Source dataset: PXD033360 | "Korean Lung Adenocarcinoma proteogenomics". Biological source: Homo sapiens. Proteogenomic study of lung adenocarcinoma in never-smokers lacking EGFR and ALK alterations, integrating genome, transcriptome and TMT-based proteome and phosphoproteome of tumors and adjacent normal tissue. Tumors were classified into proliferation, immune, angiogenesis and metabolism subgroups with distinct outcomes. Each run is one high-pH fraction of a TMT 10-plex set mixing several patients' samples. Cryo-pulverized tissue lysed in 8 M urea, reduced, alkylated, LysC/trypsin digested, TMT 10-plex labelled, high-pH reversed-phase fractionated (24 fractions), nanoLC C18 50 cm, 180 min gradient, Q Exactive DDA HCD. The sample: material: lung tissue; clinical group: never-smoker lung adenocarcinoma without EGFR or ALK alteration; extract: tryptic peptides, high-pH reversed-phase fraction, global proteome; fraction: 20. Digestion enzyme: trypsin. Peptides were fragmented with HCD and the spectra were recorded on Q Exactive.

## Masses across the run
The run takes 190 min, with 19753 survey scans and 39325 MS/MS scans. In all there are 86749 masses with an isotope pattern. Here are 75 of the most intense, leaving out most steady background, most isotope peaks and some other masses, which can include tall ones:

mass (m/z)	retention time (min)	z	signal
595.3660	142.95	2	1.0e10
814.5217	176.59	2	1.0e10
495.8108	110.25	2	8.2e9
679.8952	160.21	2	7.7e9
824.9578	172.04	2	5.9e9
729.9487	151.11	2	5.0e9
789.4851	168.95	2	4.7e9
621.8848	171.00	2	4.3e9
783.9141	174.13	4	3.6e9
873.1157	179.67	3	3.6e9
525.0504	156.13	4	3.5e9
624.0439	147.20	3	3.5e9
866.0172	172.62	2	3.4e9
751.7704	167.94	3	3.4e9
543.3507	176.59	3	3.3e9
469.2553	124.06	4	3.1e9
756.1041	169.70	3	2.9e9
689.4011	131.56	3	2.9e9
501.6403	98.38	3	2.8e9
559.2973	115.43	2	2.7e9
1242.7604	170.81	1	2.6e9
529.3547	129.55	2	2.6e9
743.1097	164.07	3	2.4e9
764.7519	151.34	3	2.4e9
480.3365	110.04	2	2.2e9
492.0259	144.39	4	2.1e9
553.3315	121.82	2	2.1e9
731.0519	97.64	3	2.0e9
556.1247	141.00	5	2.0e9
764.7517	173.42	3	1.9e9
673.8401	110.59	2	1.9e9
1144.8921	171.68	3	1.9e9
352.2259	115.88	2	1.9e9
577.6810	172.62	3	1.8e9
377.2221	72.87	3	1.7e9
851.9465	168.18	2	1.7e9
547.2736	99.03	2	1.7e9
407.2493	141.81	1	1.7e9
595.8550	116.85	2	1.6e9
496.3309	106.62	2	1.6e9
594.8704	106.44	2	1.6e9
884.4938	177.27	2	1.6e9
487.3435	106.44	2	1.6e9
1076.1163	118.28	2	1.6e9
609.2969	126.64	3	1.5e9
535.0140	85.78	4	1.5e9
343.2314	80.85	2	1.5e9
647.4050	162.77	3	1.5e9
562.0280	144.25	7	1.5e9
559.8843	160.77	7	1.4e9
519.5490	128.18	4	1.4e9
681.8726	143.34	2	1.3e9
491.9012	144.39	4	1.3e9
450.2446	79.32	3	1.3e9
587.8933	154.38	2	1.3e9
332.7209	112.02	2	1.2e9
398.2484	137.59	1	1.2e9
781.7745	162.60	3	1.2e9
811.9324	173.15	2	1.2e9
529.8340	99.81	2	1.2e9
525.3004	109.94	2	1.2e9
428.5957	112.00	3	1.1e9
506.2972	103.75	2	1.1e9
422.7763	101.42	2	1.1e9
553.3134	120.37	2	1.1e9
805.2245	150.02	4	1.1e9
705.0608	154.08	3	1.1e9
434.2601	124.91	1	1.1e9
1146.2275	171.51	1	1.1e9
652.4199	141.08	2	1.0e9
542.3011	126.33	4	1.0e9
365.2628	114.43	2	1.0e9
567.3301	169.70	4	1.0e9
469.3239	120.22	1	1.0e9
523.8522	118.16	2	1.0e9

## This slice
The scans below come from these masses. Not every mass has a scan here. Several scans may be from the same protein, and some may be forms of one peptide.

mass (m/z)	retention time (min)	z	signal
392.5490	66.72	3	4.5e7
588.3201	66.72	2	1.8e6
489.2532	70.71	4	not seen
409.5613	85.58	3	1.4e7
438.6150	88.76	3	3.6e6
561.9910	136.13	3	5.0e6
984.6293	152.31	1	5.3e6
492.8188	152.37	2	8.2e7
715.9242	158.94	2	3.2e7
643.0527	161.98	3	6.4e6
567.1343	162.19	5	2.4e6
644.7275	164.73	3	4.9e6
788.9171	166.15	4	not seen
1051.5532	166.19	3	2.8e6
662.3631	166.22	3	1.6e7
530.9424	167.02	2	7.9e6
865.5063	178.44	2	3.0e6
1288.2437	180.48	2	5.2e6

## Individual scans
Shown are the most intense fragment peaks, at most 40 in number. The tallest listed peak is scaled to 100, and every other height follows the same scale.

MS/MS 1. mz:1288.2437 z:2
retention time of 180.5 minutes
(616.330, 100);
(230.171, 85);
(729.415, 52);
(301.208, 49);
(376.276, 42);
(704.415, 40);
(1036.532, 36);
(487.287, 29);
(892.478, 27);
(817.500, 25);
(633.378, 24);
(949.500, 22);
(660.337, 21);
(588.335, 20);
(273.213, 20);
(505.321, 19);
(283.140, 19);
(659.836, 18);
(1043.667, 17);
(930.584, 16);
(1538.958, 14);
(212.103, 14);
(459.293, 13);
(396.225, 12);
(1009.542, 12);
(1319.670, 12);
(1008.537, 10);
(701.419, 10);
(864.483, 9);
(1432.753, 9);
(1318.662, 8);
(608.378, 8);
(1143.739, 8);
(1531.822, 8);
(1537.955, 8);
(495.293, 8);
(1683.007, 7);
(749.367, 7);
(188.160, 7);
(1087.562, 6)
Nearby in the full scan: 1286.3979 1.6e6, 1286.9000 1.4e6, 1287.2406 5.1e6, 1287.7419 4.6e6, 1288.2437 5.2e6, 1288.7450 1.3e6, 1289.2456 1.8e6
Peak assignments: 376.276 y1; 505.321 y2; 633.378 y3; 704.415 y4; 817.500 y5; 930.584 y6; 1043.667 y7; 1537.955 y12; 301.208 b1; 487.287 b2; 616.330 b3; 729.415 b4; 892.478 b5; 949.500 b6; 1036.532 b7; 1318.662 b10; 273.213 a1; 459.293 a2; 588.335 a3; 701.419 a4; 864.483 a5; 1008.537 a7; 212.103 PN internal; 283.140 PNA internal; 396.225 PNAL internal; 495.293 PNALV internal; 608.378 PNALVL internal; 230.171 cleaved tag; 1009.542 a7 iso1; 1319.670 b10 iso1; 1538.958 y12 iso1
First choice: (+229.16)-AWELYGSPNALVLLIAQEK(+229.16) as its M+2 isotope, 0.98

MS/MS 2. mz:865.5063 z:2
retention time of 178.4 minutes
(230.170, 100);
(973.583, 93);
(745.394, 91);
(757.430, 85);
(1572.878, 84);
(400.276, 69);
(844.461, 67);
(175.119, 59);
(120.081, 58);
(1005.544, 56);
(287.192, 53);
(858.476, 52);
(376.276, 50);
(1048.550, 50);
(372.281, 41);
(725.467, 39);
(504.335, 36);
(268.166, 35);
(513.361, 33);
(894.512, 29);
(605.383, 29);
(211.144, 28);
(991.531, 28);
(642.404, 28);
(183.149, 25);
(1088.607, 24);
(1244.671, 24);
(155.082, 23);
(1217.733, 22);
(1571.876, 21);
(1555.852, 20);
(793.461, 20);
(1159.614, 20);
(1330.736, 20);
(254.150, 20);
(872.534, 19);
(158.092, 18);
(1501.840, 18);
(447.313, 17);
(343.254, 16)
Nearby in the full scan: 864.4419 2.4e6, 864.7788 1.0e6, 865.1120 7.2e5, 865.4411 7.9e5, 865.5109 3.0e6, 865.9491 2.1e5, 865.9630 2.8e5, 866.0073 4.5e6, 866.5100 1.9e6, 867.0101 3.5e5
Peak assignments: 175.119 y1; 725.467 y7; 872.534 y8; 973.583 y9; 1088.607 y10; 1330.736 y12; 287.192 b1; 400.276 b2; 513.361 b3; 642.404 b4; 757.430 b5; 858.476 b6; 1005.544 b7; 1159.614 b9; 158.092 y1-NH3; 372.281 a2; 155.082 PG internal; 268.166 PGL internal; 120.081 imm. F; 230.170 cleaved tag
First choice: (+229.16)-GLLEDTFPGLLGLR, 0.99

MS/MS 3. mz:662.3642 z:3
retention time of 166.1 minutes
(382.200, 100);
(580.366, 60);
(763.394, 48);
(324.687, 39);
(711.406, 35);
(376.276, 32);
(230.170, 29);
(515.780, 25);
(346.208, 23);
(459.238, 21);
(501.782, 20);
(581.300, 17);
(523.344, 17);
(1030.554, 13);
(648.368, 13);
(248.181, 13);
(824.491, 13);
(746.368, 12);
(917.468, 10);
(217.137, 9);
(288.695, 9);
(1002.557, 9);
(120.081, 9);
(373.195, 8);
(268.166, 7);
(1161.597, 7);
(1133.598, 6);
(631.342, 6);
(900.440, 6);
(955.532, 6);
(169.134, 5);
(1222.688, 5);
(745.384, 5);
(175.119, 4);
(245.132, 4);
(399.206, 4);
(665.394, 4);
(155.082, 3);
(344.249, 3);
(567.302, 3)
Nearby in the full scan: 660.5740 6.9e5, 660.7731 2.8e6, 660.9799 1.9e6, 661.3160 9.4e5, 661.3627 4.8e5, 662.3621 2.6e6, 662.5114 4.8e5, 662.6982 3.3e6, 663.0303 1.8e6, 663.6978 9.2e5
Peak assignments: 376.276 y1; 523.344 y2; 580.366 y3; 711.406 y4; 824.491 y5; 955.532 y6; 1222.688 y9; 648.368 b3; 324.687 b3²⁺; 763.394 b4; 382.200 b4²⁺; 917.468 b6; 459.238 b6²⁺; 1030.554 b7; 515.780 b7²⁺; 1161.597 b8; 581.300 b8²⁺; 631.342 b3-NH3; 745.384 b4-H2O; 746.368 b4-NH3; 373.195 b4-H2O²⁺; 900.440 b6-NH3; 1002.557 a7; 1133.598 a8; 155.082 PG internal; 217.137 LM-CO internal; 245.132 LM internal; 268.166 PGL internal; 399.206 PGLM internal; 120.081 imm. F; 230.170 cleaved tag
First choice: (+229.16)-RFDDPGLMLMGFK(+229.16), 0.99

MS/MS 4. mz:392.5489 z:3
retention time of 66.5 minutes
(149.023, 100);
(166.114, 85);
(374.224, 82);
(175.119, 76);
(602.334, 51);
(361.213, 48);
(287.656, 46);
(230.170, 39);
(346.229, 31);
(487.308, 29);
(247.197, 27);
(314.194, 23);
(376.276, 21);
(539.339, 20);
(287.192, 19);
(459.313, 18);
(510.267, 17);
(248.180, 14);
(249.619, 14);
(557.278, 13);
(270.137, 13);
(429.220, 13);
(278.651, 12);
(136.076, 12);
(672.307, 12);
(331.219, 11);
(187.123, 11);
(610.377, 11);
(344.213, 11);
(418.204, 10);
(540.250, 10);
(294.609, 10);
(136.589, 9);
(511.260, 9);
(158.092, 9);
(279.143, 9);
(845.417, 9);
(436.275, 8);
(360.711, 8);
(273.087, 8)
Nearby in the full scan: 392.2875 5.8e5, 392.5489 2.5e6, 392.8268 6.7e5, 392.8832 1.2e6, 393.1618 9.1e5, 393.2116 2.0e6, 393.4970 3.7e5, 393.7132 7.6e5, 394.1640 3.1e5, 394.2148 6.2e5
Peak assignments: 175.119 y1; 331.219 y2; 166.114 y2²⁺; 287.656 y4²⁺; 287.192 b1; 374.224 b2; 487.308 b3; 602.334 b4; 845.417 b6; 158.092 y1-NH3; 314.194 y2-NH3; 429.220 y3-NH3; 557.278 y4-NH3; 278.651 y4-H2O²⁺; 279.143 y4-NH3²⁺; 672.307 y5-NH3; 346.229 a2; 459.313 a3; 230.170 cleaved tag
First choice: (+229.16)-GSLDQDRR, 0.99

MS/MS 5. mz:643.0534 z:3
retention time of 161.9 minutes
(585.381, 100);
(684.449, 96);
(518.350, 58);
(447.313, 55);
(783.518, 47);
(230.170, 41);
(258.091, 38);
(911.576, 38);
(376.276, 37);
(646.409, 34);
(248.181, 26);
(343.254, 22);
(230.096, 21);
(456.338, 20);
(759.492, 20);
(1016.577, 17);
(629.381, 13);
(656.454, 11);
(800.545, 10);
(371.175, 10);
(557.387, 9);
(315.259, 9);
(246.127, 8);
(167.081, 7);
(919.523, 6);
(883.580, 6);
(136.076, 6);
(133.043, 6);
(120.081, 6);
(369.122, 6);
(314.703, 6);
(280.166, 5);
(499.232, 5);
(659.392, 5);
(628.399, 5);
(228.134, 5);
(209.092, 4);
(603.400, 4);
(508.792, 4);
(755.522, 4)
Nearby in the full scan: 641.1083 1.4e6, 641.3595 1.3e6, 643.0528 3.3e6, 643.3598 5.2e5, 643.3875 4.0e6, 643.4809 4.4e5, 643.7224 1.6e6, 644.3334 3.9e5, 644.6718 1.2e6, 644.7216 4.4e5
Peak assignments: 376.276 y1; 447.313 y2; 518.350 y3; 646.409 y4; 759.492 y5; 919.523 y6; 1016.577 y7; 508.792 y7²⁺; 343.254 b1; 456.338 b2; 585.381 b3; 684.449 b4; 783.518 b5; 911.576 b6; 628.399 y4-H2O; 629.381 y4-NH3; 315.259 a1; 557.387 a3; 656.454 a4; 755.522 a5; 883.580 a6; 228.134 VQ internal; 230.096 PC(+57.02)-CO internal; 258.091 PC(+57.02) internal; 371.175 PC(+57.02)L internal; 499.232 QPC(+57.02)L internal; 133.043 imm. C(cam); 230.170 cleaved tag
First choice: (+229.16)-LLEVVQPC(+57.02)LQAAK(+229.16), 0.99

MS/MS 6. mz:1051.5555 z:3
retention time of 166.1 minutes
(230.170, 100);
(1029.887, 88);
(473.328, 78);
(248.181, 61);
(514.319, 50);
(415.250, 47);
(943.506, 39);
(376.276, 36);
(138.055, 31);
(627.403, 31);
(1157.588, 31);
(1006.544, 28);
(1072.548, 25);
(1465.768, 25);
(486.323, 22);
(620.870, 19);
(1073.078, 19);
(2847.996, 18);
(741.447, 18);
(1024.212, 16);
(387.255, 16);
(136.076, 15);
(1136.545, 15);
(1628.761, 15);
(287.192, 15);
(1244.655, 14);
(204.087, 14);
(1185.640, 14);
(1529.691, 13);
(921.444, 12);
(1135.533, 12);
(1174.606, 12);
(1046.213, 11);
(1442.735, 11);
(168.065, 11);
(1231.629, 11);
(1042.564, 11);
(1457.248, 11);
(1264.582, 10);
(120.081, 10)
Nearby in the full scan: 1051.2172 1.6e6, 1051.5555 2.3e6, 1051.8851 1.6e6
Peak assignments: 376.276 y1; 287.192 b1; 415.250 b2; 514.319 b3; 627.403 b4; 741.447 b5; 943.506 b7; 1072.548 b8; 1185.640 b9; 1442.735 b11; 387.255 a2; 486.323 a3; 1029.887 precursor-CH4SO³⁺; 136.076 imm. Y; 230.170 cleaved tag
First choice: (+229.16)-GQVLNSDELQELYEGLRLNNM(+15.99)NK(+229.16) as its M+1 isotope, 0.85

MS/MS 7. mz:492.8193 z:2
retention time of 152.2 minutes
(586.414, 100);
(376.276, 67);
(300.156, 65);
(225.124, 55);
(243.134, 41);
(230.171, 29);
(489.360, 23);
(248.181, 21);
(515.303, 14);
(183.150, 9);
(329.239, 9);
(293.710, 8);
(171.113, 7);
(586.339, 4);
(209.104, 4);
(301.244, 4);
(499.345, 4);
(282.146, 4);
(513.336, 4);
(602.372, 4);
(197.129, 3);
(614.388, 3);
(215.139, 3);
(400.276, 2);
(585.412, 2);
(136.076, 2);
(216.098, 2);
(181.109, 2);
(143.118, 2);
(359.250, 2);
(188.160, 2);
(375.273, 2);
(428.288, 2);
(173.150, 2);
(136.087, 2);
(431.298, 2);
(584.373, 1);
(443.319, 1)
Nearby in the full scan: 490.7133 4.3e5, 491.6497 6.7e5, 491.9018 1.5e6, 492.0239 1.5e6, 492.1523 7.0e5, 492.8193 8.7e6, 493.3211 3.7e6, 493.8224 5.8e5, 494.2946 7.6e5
Peak assignments: 376.276 y1; 489.360 y2; 586.414 y3; 243.134 b2; 300.156 b3; 359.250 y1-NH3; 225.124 b2-H2O; 282.146 b3-H2O; 215.139 a2; 143.118 IG-CO internal; 171.113 IG internal; 197.129 VP internal; 230.171 cleaved tag
First choice: (+42.01)-SIGVPIK(+229.16), 0.99

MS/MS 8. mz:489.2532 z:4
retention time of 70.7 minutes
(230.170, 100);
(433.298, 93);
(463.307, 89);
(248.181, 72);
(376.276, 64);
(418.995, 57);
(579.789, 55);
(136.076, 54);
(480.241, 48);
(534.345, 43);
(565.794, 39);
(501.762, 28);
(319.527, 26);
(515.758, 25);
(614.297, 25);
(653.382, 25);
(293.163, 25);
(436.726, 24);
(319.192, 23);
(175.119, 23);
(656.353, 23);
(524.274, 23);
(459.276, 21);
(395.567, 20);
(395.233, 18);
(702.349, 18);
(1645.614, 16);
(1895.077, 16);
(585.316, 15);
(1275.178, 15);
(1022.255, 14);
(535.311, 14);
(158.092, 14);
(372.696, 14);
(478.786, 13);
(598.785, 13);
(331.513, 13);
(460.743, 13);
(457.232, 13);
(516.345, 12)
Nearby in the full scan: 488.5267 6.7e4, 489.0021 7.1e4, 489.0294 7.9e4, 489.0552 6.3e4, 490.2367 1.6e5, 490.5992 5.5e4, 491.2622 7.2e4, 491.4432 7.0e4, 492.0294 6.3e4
Peak assignments: 376.276 y1; 463.307 y2; 534.345 y3; 372.696 b4²⁺; 436.726 b5²⁺; 480.241 b6²⁺; 515.758 b7²⁺; 579.789 b8²⁺; 230.170 cleaved tag
First choice: (+229.16)-ENRDQSAQC(+57.02)TASK(+229.16) as its M+1 isotope, 0.99

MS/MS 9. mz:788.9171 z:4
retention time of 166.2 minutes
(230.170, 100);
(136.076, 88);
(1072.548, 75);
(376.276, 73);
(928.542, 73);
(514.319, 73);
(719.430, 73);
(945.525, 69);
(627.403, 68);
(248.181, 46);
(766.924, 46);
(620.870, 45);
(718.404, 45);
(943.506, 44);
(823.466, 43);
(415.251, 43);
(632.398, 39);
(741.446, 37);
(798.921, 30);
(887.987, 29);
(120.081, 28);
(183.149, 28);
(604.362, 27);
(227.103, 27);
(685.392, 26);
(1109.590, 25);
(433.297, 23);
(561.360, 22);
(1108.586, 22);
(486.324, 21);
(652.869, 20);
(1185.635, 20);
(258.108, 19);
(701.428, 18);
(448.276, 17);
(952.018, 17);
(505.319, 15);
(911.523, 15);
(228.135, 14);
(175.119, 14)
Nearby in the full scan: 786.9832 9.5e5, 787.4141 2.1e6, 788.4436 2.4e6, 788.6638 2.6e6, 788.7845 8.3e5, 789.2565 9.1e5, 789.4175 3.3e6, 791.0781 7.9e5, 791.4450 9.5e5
Peak assignments: 376.276 y1; 652.869 y9²⁺; 798.921 y11²⁺; 415.251 b2; 514.319 b3; 627.403 b4; 741.446 b5; 943.506 b7; 1072.548 b8; 1185.635 b9; 620.870 y9-CH4SO²⁺; 766.924 y11-CH4SO²⁺; 486.324 a3; 136.076 imm. Y; 230.170 cleaved tag
First choice: (+229.16)-GQVLNSDELQELYEGLRLNNM(+15.99)NK(+229.16) as its M+1 isotope, 0.90

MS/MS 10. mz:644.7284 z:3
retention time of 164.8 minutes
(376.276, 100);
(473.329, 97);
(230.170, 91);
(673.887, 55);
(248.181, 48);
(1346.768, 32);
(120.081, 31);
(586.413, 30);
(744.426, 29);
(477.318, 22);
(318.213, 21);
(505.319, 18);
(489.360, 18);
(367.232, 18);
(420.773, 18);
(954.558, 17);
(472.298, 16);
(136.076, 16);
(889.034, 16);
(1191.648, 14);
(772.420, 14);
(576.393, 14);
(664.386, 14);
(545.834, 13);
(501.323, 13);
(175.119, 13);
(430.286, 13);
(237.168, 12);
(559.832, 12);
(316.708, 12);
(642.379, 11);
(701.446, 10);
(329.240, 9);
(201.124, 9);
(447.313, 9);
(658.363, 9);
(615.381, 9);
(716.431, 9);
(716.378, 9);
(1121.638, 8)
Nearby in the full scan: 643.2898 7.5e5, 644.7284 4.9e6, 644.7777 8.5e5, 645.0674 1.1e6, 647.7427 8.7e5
Peak assignments: 376.276 y1; 473.329 y2; 237.168 y2²⁺; 586.413 y3; 701.446 y4; 329.240 b1; 316.708 b3²⁺; 559.832 b7²⁺; 1346.768 b9; 673.887 b9²⁺; 472.298 y6-H2O²⁺; 642.379 y9-NH3²⁺; 615.381 b3-NH3; 744.426 b4-NH3; 954.558 b6-NH3; 120.081 imm. F; 230.170 cleaved tag
First choice: (+229.16)-VFREPLFLDLPK(+229.16), 0.99
Probable co-eluting peptide: (+229.16)-SLAYLTAATHGLDEEAESLK(+229.16)/4 at m/z 645.10, with 430.286 b2; 489.360 y2; 501.323 b3; 576.393 y3; 664.386 b4; 1121.638 b9

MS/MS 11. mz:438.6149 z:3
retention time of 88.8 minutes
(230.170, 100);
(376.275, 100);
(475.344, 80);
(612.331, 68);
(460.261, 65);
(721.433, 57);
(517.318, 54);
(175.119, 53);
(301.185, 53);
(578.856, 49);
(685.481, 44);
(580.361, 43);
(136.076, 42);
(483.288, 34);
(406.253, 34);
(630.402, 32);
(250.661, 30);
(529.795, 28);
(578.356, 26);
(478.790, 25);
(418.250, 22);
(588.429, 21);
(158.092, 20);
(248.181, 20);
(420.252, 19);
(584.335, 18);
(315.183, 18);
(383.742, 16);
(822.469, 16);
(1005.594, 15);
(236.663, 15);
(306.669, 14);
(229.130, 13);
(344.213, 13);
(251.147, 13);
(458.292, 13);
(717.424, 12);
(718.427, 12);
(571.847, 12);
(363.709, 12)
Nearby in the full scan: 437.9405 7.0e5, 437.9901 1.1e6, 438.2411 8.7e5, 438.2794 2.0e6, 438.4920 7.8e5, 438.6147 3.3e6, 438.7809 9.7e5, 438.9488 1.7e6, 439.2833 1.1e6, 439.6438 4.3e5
Peak assignments: 376.275 y1; 475.344 y2; 588.429 y3; 685.481 y4; 344.213 b1; 250.661 b2²⁺; 315.183 b3²⁺; 363.709 b4²⁺; 420.252 b5²⁺; 483.288 b2-NH3; 612.331 b3-NH3; 306.669 b3-NH3²⁺; 822.469 b5-NH3; 230.170 cleaved tag
First choice: (+229.16)-NREPLVK(+229.16), 0.99

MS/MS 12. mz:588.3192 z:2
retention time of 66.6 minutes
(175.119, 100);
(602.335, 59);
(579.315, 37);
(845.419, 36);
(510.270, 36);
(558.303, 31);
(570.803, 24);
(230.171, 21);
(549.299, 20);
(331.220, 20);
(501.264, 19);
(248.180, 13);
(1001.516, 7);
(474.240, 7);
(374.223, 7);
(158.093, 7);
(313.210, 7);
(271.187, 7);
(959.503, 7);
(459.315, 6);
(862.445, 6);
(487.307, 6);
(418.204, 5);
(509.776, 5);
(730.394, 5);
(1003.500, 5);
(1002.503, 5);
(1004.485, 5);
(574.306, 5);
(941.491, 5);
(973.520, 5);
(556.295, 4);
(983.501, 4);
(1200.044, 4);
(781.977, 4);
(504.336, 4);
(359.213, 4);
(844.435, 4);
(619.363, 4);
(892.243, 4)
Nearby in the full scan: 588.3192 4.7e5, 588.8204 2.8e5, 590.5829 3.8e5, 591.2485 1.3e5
The same neutral mass as scan 4, at another charge and at about the same time. Recurring here: scan 4's b2, b3, b4, b6, y1 and y2.
Peak assignments: 175.119 y1; 331.220 y2; 574.306 y4; 374.223 b2; 487.307 b3; 602.335 b4; 730.394 b5; 845.419 b6; 1001.516 b7; 501.264 b7²⁺; 158.093 y1-NH3; 313.210 y2-H2O; 556.295 y4-H2O; 459.315 a3; 973.520 a7; 579.315 precursor-H2O²⁺; 230.171 cleaved tag
First choice: (+229.16)-GSLDQDRR, 0.99

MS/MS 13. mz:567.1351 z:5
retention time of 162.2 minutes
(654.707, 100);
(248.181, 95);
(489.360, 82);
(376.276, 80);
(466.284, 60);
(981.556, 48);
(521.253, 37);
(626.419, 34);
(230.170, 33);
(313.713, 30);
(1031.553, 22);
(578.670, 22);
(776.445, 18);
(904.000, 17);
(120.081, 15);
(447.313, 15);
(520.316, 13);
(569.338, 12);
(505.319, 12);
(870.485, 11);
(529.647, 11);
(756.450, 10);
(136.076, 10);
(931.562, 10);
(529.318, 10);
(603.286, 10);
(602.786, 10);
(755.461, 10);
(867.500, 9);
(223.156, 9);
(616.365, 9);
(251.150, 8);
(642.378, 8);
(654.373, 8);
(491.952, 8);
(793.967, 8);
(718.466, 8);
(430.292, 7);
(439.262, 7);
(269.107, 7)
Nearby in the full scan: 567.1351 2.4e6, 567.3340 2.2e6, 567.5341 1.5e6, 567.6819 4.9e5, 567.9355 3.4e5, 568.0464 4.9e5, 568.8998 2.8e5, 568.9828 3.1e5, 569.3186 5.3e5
Peak assignments: 376.276 y1; 489.360 y2; 626.419 y3; 313.713 y3²⁺; 931.562 b5; 466.284 b5²⁺; 439.262 b8³⁺; 491.952 b10³⁺; 793.967 b11²⁺; 529.647 b11³⁺; 867.500 b12²⁺; 578.670 b12³⁺; 616.365 b13³⁺; 981.556 b14²⁺; 654.707 b14³⁺; 223.156 HL-CO internal; 251.150 HL internal; 269.107 MH internal; 120.081 imm. F; 230.170 cleaved tag
First choice: (+229.16)-TK(+229.16)AGDLRDTGIFLDLMHLK(+229.16), 0.99
Probable co-eluting peptide: (+229.16)-ADLINNLGTIAK(+229.16)/3 at m/z 567.68, with 447.313 y2; 529.318 b3; 718.466 y5; 756.450 b5; 870.485 b6

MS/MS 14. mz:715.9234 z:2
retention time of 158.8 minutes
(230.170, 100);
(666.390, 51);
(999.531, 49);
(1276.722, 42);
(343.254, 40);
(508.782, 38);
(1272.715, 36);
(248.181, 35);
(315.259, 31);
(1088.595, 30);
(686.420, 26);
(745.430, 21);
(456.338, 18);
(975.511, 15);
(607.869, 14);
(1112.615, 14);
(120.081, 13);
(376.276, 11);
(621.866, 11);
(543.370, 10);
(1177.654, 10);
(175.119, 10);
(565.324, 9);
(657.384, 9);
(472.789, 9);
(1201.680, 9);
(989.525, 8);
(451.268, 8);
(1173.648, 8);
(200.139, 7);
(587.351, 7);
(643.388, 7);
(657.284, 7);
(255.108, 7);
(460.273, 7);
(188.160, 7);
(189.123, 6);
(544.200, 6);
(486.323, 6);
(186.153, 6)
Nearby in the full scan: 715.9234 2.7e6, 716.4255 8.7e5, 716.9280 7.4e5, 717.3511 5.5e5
Peak assignments: 189.123 y2; 686.420 y6; 975.511 y9; 1088.595 y10; 343.254 b1; 456.338 b2; 543.370 b3; 745.430 b5; 451.268 b6²⁺; 508.782 b7²⁺; 565.324 b8²⁺; 621.866 b9²⁺; 657.384 b10²⁺; 999.531 b7-NH3; 1112.615 b8-NH3; 315.259 a1; 230.170 cleaved tag
First choice: (+229.16)-IISSDRDLLAV, 0.99

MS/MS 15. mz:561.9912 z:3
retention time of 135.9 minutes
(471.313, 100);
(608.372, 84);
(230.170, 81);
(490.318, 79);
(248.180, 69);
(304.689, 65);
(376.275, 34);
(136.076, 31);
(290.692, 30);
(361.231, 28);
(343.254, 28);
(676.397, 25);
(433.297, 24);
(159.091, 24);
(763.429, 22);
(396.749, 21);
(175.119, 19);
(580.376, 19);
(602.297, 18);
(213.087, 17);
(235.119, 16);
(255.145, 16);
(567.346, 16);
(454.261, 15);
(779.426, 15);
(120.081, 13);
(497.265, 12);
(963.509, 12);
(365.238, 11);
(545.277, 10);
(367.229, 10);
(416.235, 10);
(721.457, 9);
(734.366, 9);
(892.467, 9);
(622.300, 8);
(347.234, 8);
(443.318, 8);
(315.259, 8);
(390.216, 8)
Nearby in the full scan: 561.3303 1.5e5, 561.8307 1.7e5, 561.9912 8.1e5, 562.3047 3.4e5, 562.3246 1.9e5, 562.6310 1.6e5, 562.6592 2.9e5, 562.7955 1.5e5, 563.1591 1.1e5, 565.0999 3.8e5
Peak assignments: 376.275 y1; 433.297 y2; 490.318 y3; 676.397 y4; 763.429 y5; 892.467 y6; 963.509 y7; 343.254 b1; 471.313 b2; 608.372 b3; 304.689 b3²⁺; 721.457 b4; 361.231 b4²⁺; 396.749 b5²⁺; 315.259 a1; 443.318 a2; 580.376 a3; 159.091 imm. W; 230.170 cleaved tag
First choice: (+229.16)-LQHLAESWGGK(+229.16), 0.99

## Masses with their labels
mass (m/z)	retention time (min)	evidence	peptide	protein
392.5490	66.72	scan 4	(+229.16)-GSLDQDRR	GSS
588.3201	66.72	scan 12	(+229.16)-GSLDQDRR	GSS
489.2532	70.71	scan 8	(+229.16)-ENRDQSAQC(+57.02)TASK(+229.16) as its M+1 isotope	HUWE1
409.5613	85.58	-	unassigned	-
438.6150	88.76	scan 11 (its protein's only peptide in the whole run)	(+229.16)-NREPLVK(+229.16)	PARL (rests on one peptide)
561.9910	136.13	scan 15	(+229.16)-LQHLAESWGGK(+229.16)	HUWE1
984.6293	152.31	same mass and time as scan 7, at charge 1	(+42.01)-SIGVPIK(+229.16)	SNRPD3
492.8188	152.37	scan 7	(+42.01)-SIGVPIK(+229.16)	SNRPD3
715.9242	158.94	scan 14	(+229.16)-IISSDRDLLAV	XRCC6
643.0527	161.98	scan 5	(+229.16)-LLEVVQPC(+57.02)LQAAK(+229.16)	HUWE1
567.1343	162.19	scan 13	(+229.16)-TK(+229.16)AGDLRDTGIFLDLMHLK(+229.16)	XRCC6
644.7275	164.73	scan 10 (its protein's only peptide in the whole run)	(+229.16)-VFREPLFLDLPK(+229.16)	CTSV (rests on one peptide)
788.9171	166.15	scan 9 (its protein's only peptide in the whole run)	(+229.16)-GQVLNSDELQELYEGLRLNNM(+15.99)NK(+229.16) as its M+1 isotope	PDXK (rests on one peptide)
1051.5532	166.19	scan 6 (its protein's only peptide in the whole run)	(+229.16)-GQVLNSDELQELYEGLRLNNM(+15.99)NK(+229.16) as its M+1 isotope	PDXK (rests on one peptide)
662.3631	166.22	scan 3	(+229.16)-RFDDPGLMLMGFK(+229.16)	XRCC6
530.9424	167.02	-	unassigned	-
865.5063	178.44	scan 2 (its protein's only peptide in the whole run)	(+229.16)-GLLEDTFPGLLGLR	IGFALS (rests on one peptide)
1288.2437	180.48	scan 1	(+229.16)-AWELYGSPNALVLLIAQEK(+229.16) as its M+2 isotope	GSS

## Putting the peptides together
- Scans 1, 4 and 12: 2 peptides of Glutathione synthetase (GSS, P48637). These scans cover residues 195-213 and 246-253 of its 474 residues.
- Scans 3, 13 and 14: 3 peptides of X-ray repair cross-complementing protein 6 (XRCC6, P12956). These scans cover residues 75-85, 188-206 and 339-351 of its 609 residues.
- Scans 5, 8 and 15: 3 peptides of E3 ubiquitin-protein ligase HUWE1 (HUWE1, Q7Z6Z7). These scans cover residues 163-173, 1560-1572 and 2713-2725 of its 4374 residues.